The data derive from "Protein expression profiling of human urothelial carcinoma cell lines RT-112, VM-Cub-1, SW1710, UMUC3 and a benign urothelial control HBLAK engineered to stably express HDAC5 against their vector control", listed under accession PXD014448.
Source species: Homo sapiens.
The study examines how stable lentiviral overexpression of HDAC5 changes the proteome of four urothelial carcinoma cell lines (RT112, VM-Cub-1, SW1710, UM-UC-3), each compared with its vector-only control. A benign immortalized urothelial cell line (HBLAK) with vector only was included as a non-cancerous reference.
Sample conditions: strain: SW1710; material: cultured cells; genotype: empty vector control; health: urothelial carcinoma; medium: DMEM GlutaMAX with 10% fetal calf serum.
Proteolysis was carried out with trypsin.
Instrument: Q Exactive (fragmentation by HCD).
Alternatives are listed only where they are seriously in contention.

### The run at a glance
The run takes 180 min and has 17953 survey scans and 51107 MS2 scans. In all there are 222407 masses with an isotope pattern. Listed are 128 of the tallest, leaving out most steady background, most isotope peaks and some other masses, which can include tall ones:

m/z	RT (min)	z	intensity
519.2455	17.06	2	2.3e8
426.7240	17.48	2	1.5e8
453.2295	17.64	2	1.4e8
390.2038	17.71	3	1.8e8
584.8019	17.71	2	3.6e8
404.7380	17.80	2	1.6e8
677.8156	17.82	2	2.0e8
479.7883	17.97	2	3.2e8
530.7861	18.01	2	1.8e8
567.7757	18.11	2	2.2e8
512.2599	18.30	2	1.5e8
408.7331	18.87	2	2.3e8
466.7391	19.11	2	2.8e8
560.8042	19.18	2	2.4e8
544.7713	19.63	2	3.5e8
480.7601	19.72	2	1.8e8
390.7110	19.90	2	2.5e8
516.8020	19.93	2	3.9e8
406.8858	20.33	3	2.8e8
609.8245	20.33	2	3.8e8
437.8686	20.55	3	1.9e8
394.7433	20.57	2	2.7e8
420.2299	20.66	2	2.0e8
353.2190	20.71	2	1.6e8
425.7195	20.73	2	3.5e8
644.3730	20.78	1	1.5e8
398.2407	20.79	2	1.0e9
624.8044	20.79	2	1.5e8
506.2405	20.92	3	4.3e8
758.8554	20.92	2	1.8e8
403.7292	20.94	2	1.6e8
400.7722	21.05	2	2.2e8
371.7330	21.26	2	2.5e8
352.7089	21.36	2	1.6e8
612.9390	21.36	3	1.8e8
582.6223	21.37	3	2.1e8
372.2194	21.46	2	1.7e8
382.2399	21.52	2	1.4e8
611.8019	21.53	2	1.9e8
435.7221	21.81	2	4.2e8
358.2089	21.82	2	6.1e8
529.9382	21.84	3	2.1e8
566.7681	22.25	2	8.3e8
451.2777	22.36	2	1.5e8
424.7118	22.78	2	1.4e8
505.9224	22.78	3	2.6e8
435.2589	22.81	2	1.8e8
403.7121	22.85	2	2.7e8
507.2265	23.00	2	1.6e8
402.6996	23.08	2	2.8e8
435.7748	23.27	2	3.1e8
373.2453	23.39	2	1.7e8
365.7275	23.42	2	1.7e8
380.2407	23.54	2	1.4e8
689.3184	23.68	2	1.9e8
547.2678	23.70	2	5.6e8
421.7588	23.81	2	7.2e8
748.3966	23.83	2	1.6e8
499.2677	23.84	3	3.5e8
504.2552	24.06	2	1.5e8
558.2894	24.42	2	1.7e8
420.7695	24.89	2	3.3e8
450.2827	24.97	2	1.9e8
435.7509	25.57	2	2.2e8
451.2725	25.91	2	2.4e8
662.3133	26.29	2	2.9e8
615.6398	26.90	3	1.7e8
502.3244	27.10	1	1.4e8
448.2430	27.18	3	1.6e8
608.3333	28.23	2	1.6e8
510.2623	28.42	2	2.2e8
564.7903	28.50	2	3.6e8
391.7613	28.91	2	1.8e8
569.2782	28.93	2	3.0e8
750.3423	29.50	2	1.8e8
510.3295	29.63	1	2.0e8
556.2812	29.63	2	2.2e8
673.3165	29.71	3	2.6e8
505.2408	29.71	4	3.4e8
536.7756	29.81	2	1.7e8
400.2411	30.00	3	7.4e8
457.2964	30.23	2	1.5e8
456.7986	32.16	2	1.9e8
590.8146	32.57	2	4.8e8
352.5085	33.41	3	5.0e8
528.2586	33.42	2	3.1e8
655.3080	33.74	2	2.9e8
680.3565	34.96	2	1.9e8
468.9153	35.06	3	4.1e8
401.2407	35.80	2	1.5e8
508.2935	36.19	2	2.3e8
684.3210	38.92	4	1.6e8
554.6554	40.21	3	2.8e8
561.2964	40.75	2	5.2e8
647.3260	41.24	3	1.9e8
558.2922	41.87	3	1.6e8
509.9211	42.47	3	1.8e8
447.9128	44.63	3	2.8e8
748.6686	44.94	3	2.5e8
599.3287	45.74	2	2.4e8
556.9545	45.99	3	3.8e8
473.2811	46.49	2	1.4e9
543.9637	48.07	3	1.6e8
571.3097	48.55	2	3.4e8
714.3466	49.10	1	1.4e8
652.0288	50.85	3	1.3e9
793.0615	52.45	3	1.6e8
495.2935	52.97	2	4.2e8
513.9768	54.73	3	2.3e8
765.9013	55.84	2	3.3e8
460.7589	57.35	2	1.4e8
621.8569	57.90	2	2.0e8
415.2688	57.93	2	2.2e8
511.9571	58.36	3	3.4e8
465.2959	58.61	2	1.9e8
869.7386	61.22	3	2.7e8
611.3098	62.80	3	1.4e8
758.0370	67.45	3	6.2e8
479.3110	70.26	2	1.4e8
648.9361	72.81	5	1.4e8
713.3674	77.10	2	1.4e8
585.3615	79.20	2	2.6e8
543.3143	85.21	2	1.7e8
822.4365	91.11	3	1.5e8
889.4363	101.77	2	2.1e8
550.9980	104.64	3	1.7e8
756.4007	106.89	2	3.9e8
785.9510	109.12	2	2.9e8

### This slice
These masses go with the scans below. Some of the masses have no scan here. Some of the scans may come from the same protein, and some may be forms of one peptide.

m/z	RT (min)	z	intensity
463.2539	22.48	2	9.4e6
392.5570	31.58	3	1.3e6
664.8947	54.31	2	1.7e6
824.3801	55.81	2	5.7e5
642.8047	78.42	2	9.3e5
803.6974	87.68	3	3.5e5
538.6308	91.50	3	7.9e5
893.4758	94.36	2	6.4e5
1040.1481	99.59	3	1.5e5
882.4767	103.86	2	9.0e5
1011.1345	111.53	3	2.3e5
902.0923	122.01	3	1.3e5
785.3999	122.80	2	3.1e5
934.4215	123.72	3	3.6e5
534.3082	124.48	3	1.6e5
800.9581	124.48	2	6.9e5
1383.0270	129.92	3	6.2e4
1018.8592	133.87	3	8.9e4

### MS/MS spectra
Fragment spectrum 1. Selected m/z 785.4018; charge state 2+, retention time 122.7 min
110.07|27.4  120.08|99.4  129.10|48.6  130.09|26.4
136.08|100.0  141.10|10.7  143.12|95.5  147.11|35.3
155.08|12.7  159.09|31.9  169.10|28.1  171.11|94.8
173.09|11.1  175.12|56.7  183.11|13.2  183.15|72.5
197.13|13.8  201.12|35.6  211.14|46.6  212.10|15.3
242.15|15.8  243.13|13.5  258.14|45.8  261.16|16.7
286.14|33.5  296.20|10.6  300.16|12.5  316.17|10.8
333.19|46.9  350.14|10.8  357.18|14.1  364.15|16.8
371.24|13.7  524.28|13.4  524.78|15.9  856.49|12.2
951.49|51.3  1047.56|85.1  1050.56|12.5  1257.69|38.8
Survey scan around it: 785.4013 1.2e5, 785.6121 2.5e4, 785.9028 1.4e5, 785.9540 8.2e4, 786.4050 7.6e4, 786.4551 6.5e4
ID: GLADYVAATFDIWK [99%]
From: FAST kinase domain-containing protein 2, mitochondrial (FASTKD2, Q9NYY8)
Matched peaks: 120.08 -> imm F, 129.10 -> y1-H2O, 130.09 -> y1-NH3, 136.08 -> imm Y, 143.12 -> a2, 147.11 -> y1, 155.08 -> int(AT-H2O), 159.09 -> imm W, 171.11 -> b2, 173.09 -> int(AT), 242.15 -> b3, 300.16 -> int(LAD), 316.17 -> y2-NH3, 333.19 -> y2, 350.14 -> int(ADY), 357.18 -> b4, 364.15 -> int(TFD), 951.49 -> y8, 1050.56 -> y9

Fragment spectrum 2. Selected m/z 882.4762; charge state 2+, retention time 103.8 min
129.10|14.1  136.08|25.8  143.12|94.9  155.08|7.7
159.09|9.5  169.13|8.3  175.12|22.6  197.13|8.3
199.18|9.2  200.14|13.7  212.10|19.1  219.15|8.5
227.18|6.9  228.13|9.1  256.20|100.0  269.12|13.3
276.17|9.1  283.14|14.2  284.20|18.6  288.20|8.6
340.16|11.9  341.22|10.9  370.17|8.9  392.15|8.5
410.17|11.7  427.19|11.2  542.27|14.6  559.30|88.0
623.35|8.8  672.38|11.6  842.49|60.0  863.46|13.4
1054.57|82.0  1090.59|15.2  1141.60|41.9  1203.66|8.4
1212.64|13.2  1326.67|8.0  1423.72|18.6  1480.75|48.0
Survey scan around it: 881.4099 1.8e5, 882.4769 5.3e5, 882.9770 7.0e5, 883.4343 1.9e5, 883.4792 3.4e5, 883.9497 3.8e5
ID: (cam)-LLGPNASPDGLIPWTR [65%]
From: Signal transducer and activator of transcription 1-alpha/beta (STAT1, P42224), if the peptide is right
Matched peaks: 143.12 -> a1, 155.08 -> int(GP), 159.09 -> imm W, 175.12 -> y1, 199.18 -> int(LI-CO), 212.10 -> int(PN), 227.18 -> int(LI), 256.20 -> a2, 269.12 -> int(GPN), 276.17 -> y2, 283.14 -> int(PNA), 284.20 -> b2, 340.16 -> int(GPNA), 341.22 -> b3, 370.17 -> int(PNAS), 542.27 -> y4-NH3, 559.30 -> y4, 623.35 -> b6, 672.38 -> y5, 842.49 -> y7, 1054.57 -> y9, 1141.60 -> y10, 1212.64 -> y11, 1326.67 -> y12, 1480.75 -> y14

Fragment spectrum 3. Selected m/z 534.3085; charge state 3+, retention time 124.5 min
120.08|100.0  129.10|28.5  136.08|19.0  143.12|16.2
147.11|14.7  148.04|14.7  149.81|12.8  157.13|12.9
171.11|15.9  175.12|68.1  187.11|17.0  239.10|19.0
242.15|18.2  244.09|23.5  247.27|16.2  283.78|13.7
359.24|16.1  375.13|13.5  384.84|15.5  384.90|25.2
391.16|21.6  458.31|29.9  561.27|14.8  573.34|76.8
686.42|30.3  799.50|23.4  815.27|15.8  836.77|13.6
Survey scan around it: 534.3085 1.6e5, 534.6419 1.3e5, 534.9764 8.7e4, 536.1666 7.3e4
ID: NEFIGLQLLDVLAR [99%]
From: Inverted formin-2 (INF2, Q27J81)
Matched peaks: 120.08 -> imm F, 143.12 -> int(IG-CO), 171.11 -> int(IG), 175.12 -> y1, 242.15 -> int(LQ), 244.09 -> b2, 359.24 -> y3, 391.16 -> b3, 458.31 -> y4, 561.27 -> b5, 573.34 -> y5, 686.42 -> y6, 799.50 -> y7

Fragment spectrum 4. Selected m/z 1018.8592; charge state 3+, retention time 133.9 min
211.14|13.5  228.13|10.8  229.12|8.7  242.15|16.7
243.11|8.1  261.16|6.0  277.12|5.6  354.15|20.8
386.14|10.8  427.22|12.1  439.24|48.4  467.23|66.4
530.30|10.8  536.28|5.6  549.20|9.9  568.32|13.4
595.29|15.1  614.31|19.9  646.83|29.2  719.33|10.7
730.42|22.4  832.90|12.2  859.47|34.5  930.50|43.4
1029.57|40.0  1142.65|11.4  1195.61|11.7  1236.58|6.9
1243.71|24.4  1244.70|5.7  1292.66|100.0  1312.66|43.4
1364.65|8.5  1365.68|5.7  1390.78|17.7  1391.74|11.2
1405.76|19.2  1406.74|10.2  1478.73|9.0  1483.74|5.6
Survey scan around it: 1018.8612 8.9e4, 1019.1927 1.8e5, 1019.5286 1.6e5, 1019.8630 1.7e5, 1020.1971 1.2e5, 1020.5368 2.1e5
ID: IGGPPNAC(cam)LDQLQNWFTIVAESLQQVR [99%]
From: Signal transducer and activator of transcription 1-alpha/beta (STAT1, P42224)
Matched peaks: 228.13 -> b3, 530.30 -> y4, 536.28 -> b6, 730.42 -> y6, 859.47 -> y7, 930.50 -> y8, 1029.57 -> y9, 1142.65 -> y10, 1236.58 -> b12, 1243.71 -> y11, 1364.65 -> b13, 1365.68 -> y23++, 1390.78 -> y12, 1478.73 -> b14

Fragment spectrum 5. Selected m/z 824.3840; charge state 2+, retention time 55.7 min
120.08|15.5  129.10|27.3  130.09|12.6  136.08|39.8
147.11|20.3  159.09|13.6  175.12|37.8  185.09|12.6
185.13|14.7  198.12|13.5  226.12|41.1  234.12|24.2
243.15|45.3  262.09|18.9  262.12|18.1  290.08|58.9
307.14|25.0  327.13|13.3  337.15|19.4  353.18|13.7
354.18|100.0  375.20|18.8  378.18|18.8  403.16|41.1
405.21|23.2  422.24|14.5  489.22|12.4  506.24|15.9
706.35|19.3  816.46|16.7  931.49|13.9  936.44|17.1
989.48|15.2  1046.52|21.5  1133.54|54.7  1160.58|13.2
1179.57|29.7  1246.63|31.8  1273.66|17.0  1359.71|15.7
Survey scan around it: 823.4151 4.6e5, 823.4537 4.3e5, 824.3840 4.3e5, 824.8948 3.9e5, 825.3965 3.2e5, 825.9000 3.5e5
ID: QTNEWDEEIENLK [60%]
From: Nesprin-2 (SYNE2, Q8WXH0), if the peptide is right
Matched peaks: 129.10 -> y1-H2O, 130.09 -> y1-NH3, 147.11 -> y1, 159.09 -> imm W, 327.13 -> b3-NH3, 989.48 -> y8

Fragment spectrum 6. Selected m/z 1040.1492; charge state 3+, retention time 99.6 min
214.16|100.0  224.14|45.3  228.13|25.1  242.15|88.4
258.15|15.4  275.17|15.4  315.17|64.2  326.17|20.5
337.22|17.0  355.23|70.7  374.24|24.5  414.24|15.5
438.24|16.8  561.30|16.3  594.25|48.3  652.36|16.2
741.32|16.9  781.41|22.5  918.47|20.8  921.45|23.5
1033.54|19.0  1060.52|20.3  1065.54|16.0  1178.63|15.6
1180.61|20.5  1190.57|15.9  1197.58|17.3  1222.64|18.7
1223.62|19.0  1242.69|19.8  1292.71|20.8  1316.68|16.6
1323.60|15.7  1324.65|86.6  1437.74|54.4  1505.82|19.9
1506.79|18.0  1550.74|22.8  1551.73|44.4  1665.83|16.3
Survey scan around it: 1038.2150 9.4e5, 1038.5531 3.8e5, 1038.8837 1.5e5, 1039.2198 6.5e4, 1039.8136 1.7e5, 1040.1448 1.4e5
ID: NLQDNFQEDPIQM(ox)SMIIYSC(cam)LKEER picked at isotope +1 [25%] or NLQDNFQEDPIQMSM(ox)IIYSC(cam)LKEER picked at isotope +1 [25%]
The site of the modification is ambiguous.
From: Signal transducer and activator of transcription 1-alpha/beta (STAT1, P42224), if the peptide is right
Matched peaks (best match): 228.13 -> b2, 561.30 -> y4, 921.45 -> y7, 1197.58 -> y9

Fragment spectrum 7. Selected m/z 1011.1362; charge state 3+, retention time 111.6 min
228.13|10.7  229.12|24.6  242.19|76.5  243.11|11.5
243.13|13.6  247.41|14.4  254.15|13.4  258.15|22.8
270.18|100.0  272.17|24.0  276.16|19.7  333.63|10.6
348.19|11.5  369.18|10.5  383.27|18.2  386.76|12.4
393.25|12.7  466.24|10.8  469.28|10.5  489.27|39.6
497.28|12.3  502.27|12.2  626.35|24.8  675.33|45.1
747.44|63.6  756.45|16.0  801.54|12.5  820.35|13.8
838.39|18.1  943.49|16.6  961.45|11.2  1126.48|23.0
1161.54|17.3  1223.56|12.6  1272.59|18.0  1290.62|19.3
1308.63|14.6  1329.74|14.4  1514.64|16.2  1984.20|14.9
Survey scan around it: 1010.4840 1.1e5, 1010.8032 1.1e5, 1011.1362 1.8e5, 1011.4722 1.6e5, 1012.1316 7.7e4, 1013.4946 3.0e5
ID: TKEAATTEELSELLDC(cam)LC(cam)QYGENVEK picked at isotope +1 [90%]
From: Nesprin-2 (SYNE2, Q8WXH0)
Matched peaks: 258.15 -> y2-H2O, 276.16 -> y2, 489.27 -> y4, 675.33 -> y6, 838.39 -> y7, 961.45 -> b9, 1126.48 -> y9, 1161.54 -> b11, 1272.59 -> b12-H2O, 1290.62 -> b12, 1514.64 -> y12

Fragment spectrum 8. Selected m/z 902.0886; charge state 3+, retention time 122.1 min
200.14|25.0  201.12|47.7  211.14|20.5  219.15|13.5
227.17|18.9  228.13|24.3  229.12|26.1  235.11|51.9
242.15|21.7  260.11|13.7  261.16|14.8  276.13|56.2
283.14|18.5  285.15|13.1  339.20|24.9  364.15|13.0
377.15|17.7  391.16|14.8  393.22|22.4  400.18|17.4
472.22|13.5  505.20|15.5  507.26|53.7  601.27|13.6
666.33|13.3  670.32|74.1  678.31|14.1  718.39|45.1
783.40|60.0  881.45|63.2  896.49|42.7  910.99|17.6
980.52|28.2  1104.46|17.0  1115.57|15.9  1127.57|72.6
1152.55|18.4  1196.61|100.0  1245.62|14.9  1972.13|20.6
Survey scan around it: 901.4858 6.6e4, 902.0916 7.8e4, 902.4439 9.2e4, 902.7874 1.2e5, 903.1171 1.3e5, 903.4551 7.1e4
ID: NLQDNFQEDPIQM(ox)SMIIYSC(cam)LK picked at isotope +1 [65%] or NLQDNFQEDPIQMSM(ox)IIYSC(cam)LK picked at isotope +1 [20%]
The site of the modification is ambiguous.
From: Signal transducer and activator of transcription 1-alpha/beta (STAT1, P42224)
Matched peaks (best match): 200.14 -> a2, 228.13 -> b2, 339.20 -> int(PIQ), 377.15 -> int(DNF), 505.20 -> int(QDNF), 507.26 -> y4, 670.32 -> y5, 783.40 -> y6, 896.49 -> y7, 1104.46 -> b9

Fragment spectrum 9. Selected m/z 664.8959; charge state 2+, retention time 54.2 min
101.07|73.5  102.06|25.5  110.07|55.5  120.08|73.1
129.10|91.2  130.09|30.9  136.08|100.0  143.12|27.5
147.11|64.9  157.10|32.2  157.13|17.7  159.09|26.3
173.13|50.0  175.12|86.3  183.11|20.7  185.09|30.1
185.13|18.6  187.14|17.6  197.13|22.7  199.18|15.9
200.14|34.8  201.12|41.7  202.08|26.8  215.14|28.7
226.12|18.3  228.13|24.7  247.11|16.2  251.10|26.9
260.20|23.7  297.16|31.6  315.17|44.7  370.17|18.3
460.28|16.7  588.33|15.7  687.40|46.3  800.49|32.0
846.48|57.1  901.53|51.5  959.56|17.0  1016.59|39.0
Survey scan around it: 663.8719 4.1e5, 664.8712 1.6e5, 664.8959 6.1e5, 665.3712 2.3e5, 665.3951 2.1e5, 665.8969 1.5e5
ID: ISNLTIVQAEIK [99%]
From: Inhibitor of nuclear factor kappa-B kinase-interacting protein (IKBIP, Q70UQ0)
Matched peaks: 101.07 -> imm Q, 102.06 -> imm E, 129.10 -> y1-H2O, 130.09 -> y1-NH3, 147.11 -> y1, 173.13 -> a2, 183.11 -> b2-H2O, 201.12 -> b2, 260.20 -> y2, 297.16 -> b3-H2O, 315.17 -> b3, 460.28 -> y4, 588.33 -> y5, 687.40 -> y6, 800.49 -> y7, 901.53 -> y8

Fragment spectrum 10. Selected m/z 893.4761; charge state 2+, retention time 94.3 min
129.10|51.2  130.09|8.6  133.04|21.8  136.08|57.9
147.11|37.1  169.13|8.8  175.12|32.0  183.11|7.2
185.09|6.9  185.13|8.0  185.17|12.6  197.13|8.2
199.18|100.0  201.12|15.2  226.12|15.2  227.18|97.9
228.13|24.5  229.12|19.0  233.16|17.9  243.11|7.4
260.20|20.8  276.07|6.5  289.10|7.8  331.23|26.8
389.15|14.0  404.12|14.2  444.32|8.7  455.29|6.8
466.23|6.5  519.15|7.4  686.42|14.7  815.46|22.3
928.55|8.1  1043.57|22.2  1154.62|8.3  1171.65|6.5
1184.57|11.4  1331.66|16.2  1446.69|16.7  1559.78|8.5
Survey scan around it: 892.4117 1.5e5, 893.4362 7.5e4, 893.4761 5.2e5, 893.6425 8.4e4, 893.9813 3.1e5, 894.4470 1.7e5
ID: LLLDC(cam)QDIENQLAIK [99%]
From: Nesprin-2 (SYNE2, Q8WXH0)
Matched peaks: 129.10 -> y1-H2O, 130.09 -> y1-NH3, 133.04 -> imm C(cam), 147.11 -> y1, 185.13 -> int(LA), 199.18 -> a2, 201.12 -> int(LD-CO), 227.18 -> b2, 229.12 -> int(LD), 243.11 -> int(NQ), 260.20 -> y2, 276.07 -> int(DC(cam)), 289.10 -> int(C(cam)Q), 331.23 -> y3, 389.15 -> int(LDC(cam)), 404.12 -> int(DC(cam)Q), 444.32 -> y4, 455.29 -> b4, 519.15 -> int(DC(cam)QD), 686.42 -> y6, 815.46 -> y7, 928.55 -> y8, 1043.57 -> y9, 1331.66 -> y11, 1446.69 -> y12, 1559.78 -> y13

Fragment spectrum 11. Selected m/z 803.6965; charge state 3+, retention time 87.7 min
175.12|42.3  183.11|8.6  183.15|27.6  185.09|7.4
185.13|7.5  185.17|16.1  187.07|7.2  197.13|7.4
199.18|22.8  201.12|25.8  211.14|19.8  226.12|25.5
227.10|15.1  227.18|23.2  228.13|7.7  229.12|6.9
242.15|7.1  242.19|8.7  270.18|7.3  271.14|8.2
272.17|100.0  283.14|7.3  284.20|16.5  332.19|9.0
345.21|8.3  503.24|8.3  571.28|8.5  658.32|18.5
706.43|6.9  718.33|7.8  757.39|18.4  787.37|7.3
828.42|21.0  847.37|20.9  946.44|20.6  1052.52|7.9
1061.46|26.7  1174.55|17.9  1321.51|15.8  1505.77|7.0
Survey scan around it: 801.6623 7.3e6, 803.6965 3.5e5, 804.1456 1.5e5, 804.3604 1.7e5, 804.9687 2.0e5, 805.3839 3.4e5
ID: AGVSC(cam)C(cam)ELAEEDFLAVSPSDPR [90%]
From: 28S rRNA (cytosine-C(5))-methyltransferase (NSUN5, Q96P11)
Matched peaks: 175.12 -> y1, 228.13 -> b3, 272.17 -> y2, 284.20 -> int(LAV), 571.28 -> y5, 658.32 -> y6, 757.39 -> y7, 828.42 -> y8, 1321.51 -> b12

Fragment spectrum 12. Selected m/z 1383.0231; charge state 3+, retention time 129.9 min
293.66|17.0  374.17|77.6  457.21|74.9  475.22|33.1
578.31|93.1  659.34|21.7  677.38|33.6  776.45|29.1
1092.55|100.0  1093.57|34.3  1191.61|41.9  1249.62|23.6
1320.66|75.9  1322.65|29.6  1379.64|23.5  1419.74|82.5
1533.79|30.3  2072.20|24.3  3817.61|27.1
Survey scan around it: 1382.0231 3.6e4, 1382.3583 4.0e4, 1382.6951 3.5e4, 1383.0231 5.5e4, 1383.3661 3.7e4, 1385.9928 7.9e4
ID: EVPFETLAQWNLEHATLNEAGNFLVEVSNDVVGSSISK picked at isotope +3 [25%] or EVPFETLAQWNLEHATLN(deam)EAGNFLVEVSNDVVGSSISK picked at isotope +2 [10%] or EVPFETLAQWNLEHATLNEAGN(deam)FLVEVSNDVVGSSISK picked at isotope +2 [10%] or EVPFETLAQWN(deam)LEHATLNEAGNFLVEVSNDVVGSSISK picked at isotope +2 [10%]
Deamidation and a 13C precursor both add about 1 Da.
From: Nesprin-2 (SYNE2, Q8WXH0), if the peptide is right
Matched peaks (best match): 374.17 -> int(PFE), 475.22 -> int(PFET), 578.31 -> y6, 659.34 -> int(PFETLA), 677.38 -> y7, 776.45 -> y8, 1092.55 -> y11, 1191.61 -> y12, 1320.66 -> y13, 1419.74 -> y14

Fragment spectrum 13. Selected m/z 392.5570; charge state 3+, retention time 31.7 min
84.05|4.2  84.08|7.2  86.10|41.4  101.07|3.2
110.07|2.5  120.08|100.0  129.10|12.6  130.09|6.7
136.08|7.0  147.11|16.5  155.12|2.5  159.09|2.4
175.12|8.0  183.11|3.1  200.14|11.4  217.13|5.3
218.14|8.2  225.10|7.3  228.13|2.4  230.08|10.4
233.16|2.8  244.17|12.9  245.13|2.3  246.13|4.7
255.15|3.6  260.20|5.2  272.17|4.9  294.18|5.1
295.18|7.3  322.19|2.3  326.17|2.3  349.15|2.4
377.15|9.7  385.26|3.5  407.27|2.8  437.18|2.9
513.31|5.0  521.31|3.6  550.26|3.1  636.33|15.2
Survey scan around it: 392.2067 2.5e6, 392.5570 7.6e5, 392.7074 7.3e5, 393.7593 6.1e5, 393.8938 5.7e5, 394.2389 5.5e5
ID: SHPDLLQLPR [99%]
From: Inverted formin-2 (INF2, Q27J81)
Matched peaks: 84.05 -> imm Q-NH3, 86.10 -> imm L/I, 101.07 -> imm Q, 110.07 -> imm H, 175.12 -> y1, 225.10 -> b2, 255.15 -> y2-NH3, 272.17 -> y2, 326.17 -> int(PDL), 385.26 -> y3, 437.18 -> b4, 513.31 -> y4, 550.26 -> b5

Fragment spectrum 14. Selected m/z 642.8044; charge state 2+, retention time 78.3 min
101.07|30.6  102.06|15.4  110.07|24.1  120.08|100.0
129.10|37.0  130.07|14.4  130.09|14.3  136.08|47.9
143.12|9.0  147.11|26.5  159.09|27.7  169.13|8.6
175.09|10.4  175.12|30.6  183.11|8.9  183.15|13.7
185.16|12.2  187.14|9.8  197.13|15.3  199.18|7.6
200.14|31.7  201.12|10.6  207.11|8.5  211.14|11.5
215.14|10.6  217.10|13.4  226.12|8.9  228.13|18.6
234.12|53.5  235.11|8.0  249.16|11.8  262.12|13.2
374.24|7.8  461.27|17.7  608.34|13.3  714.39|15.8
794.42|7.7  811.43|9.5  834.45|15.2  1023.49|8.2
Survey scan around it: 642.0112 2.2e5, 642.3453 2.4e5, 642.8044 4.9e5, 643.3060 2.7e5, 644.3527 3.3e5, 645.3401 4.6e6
ID: NFNDWFSNIK [99%]
From: Nesprin-2 (SYNE2, Q8WXH0)
Matched peaks: 120.08 -> imm F, 129.10 -> y1-H2O, 130.09 -> y1-NH3, 147.11 -> y1, 159.09 -> imm W, 234.12 -> a2, 262.12 -> b2, 374.24 -> y3, 461.27 -> y4, 608.34 -> y5, 794.42 -> y6, 1023.49 -> y8

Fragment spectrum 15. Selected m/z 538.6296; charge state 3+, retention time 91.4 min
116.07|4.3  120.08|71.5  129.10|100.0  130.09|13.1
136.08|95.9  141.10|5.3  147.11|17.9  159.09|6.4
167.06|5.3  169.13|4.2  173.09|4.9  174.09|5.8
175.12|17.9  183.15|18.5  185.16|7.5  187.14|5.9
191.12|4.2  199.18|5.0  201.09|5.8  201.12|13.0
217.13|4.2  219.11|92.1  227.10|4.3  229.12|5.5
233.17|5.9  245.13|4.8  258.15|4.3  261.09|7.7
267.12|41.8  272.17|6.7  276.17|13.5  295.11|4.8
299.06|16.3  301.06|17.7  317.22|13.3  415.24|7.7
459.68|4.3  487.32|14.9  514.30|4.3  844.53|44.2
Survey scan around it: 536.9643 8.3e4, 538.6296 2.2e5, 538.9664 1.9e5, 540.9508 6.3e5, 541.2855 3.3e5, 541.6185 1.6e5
ID: YMEAFKPFLGIGLK [90%]
From: Importin subunit beta-1 (KPNB1, Q14974)
Matched peaks: 120.08 -> imm F, 129.10 -> y1-H2O, 130.09 -> y1-NH3, 136.08 -> imm Y, 147.11 -> y1, 173.09 -> int(EA-CO), 191.12 -> int(AF-CO), 201.09 -> int(EA), 217.13 -> int(PF-CO), 219.11 -> int(AF), 245.13 -> int(PF), 261.09 -> int(ME), 267.12 -> a2, 276.17 -> int(FK), 295.11 -> b2, 317.22 -> y3, 415.24 -> int(PFLG), 487.32 -> y5, 844.53 -> y8

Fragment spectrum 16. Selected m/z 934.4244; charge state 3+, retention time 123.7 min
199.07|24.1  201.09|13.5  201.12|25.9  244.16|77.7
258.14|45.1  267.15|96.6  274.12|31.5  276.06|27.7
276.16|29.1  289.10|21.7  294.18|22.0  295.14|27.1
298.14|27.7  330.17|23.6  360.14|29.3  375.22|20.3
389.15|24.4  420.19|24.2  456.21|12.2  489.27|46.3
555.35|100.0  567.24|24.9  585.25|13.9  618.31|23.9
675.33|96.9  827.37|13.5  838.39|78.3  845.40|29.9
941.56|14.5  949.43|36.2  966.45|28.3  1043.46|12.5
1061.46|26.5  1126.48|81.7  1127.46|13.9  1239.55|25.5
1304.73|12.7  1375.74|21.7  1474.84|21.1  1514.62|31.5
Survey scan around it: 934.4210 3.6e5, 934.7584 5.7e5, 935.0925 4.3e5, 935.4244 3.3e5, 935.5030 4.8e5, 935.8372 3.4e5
ID: EAATTEELSELLDC(cam)LC(cam)QYGENVEK [99%]
From: Nesprin-2 (SYNE2, Q8WXH0)
Matched peaks: 201.09 -> b2, 201.12 -> int(LS), 258.14 -> y2-H2O, 274.12 -> int(C(cam)L), 276.06 -> int(DC(cam)), 276.16 -> y2, 289.10 -> int(C(cam)Q), 330.17 -> int(ELS), 360.14 -> int(TEE), 375.22 -> y3, 389.15 -> int(LDC(cam)), 456.21 -> b5-H2O, 489.27 -> y4, 585.25 -> b6-H2O, 618.31 -> y5, 675.33 -> y6, 827.37 -> b8-H2O, 838.39 -> y7, 845.40 -> b8, 949.43 -> y8-NH3, 966.45 -> y8, 1043.46 -> b10-H2O, 1061.46 -> b10, 1126.48 -> y9, 1514.62 -> y12

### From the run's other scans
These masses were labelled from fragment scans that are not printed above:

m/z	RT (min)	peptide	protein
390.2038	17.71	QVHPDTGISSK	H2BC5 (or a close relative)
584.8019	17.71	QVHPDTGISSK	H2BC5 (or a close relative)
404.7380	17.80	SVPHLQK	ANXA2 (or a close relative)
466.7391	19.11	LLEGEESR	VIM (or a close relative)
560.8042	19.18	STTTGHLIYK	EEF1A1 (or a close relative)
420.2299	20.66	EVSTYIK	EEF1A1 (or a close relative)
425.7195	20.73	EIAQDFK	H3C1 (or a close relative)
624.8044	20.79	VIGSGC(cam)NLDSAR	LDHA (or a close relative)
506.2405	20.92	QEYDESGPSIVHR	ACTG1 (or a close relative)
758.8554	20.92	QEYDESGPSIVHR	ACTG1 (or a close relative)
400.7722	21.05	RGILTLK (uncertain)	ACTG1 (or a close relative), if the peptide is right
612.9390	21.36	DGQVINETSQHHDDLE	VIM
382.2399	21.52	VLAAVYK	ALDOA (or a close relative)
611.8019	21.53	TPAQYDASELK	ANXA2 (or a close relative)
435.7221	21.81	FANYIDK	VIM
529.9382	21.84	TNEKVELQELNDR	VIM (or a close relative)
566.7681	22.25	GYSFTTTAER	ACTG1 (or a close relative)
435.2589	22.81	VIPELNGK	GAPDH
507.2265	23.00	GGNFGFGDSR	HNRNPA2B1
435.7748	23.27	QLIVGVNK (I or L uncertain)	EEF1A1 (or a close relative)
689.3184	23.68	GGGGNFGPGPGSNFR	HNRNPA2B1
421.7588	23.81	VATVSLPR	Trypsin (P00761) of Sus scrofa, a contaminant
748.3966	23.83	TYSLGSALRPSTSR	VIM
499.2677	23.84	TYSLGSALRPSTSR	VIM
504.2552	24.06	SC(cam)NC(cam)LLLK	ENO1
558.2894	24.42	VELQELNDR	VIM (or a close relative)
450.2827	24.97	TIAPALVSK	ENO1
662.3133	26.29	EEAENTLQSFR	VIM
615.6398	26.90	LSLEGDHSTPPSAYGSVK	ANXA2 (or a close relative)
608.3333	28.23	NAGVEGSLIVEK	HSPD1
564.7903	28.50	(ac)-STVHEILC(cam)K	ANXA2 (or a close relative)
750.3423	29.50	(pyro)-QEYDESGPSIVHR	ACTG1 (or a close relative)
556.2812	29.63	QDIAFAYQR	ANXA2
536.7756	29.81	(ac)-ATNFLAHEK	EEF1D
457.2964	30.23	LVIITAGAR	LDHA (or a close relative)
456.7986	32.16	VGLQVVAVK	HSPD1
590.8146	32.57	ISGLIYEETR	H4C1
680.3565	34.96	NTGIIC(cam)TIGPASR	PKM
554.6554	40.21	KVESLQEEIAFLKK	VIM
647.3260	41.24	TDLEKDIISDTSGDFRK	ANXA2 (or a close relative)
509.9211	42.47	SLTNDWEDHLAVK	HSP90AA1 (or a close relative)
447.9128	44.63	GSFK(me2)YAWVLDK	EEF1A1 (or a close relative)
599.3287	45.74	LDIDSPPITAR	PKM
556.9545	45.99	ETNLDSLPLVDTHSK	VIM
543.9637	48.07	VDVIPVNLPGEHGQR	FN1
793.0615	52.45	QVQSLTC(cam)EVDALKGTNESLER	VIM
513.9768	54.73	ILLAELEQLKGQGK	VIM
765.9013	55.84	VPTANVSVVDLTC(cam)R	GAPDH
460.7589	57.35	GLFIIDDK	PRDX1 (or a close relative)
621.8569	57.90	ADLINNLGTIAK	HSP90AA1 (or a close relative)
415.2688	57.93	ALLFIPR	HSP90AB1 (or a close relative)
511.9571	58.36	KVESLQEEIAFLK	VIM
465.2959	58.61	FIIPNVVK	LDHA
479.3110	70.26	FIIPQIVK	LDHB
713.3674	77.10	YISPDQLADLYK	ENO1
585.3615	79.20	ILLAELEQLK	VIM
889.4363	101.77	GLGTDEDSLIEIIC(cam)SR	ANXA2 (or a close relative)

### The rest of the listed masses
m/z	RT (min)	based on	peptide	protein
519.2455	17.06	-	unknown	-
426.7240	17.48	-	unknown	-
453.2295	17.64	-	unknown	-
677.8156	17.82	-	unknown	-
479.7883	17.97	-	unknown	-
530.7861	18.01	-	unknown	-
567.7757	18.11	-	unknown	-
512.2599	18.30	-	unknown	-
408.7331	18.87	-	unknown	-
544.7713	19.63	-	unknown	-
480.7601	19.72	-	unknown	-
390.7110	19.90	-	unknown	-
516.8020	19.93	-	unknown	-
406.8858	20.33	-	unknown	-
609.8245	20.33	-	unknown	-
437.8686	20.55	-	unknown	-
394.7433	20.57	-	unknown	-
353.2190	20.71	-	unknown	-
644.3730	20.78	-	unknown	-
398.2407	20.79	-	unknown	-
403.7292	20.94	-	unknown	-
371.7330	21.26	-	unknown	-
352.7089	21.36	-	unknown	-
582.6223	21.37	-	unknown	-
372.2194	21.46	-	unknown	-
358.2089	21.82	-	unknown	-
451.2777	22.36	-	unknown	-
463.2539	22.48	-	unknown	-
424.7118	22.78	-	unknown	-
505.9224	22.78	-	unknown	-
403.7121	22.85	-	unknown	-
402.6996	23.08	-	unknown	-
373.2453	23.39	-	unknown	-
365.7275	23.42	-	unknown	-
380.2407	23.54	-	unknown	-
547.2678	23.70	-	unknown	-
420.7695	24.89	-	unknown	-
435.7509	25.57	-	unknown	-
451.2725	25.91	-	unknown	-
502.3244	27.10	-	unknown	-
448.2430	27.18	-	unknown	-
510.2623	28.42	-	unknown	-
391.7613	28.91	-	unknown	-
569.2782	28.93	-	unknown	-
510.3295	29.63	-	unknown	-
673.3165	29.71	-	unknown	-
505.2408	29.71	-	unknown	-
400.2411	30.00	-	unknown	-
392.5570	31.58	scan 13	SHPDLLQLPR	INF2
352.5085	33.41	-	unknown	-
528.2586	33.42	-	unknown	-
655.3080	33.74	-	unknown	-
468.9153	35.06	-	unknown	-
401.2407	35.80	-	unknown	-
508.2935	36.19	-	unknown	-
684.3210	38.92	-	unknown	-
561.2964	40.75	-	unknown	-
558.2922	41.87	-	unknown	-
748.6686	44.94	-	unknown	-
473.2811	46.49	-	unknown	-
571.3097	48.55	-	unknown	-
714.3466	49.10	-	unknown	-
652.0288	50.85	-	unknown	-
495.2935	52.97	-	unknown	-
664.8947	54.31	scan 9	ISNLTIVQAEIK	IKBIP
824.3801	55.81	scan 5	QTNEWDEEIENLK (uncertain)	SYNE2, if the peptide is right
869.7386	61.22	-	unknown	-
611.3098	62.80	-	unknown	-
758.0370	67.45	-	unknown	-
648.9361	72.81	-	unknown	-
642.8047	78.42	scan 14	NFNDWFSNIK	SYNE2
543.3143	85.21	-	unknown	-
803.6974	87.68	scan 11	AGVSC(cam)C(cam)ELAEEDFLAVSPSDPR	NSUN5
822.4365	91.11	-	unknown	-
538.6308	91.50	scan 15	YMEAFKPFLGIGLK	KPNB1
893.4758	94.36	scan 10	LLLDC(cam)QDIENQLAIK	SYNE2
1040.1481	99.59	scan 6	NLQDNFQEDPIQM(ox)SMIIYSC(cam)LKEER picked at isotope +1 (only a guess)	STAT1, if the peptide is right
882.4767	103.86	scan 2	(cam)-LLGPNASPDGLIPWTR (uncertain)	STAT1, if the peptide is right
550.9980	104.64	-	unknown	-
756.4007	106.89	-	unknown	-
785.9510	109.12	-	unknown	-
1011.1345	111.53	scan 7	TKEAATTEELSELLDC(cam)LC(cam)QYGENVEK picked at isotope +1	SYNE2
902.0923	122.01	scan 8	NLQDNFQEDPIQM(ox)SMIIYSC(cam)LK picked at isotope +1 (site uncertain)	STAT1
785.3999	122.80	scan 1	GLADYVAATFDIWK	FASTKD2
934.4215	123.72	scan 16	EAATTEELSELLDC(cam)LC(cam)QYGENVEK	SYNE2
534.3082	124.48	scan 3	NEFIGLQLLDVLAR	INF2
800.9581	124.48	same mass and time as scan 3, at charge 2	NEFIGLQLLDVLAR	INF2
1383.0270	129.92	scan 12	EVPFETLAQWNLEHATLNEAGNFLVEVSNDVVGSSISK picked at isotope +3 (only a guess)	SYNE2, if the peptide is right
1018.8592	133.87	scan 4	IGGPPNAC(cam)LDQLQNWFTIVAESLQQVR	STAT1

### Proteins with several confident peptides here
- Scans 3 and 13: 2 peptides of Inverted formin-2 (INF2, Q27J81). These scans cover residues 219-232 and 811-820 of its 1249 residues.
- Scans 4 and 8: 2 peptides of Signal transducer and activator of transcription 1-alpha/beta (STAT1, P42224). These scans cover residues 89-110 and 248-274 of its 750 residues. Scans 2 and 6 may belong here too.
- Scans 7, 10, 14 and 16: 4 peptides of Nesprin-2 (SYNE2, Q8WXH0). These scans cover residues 1846-1855, 3498-3523 and 5208-5222 of its 6885 residues. Scans 5 and 12 may belong here too.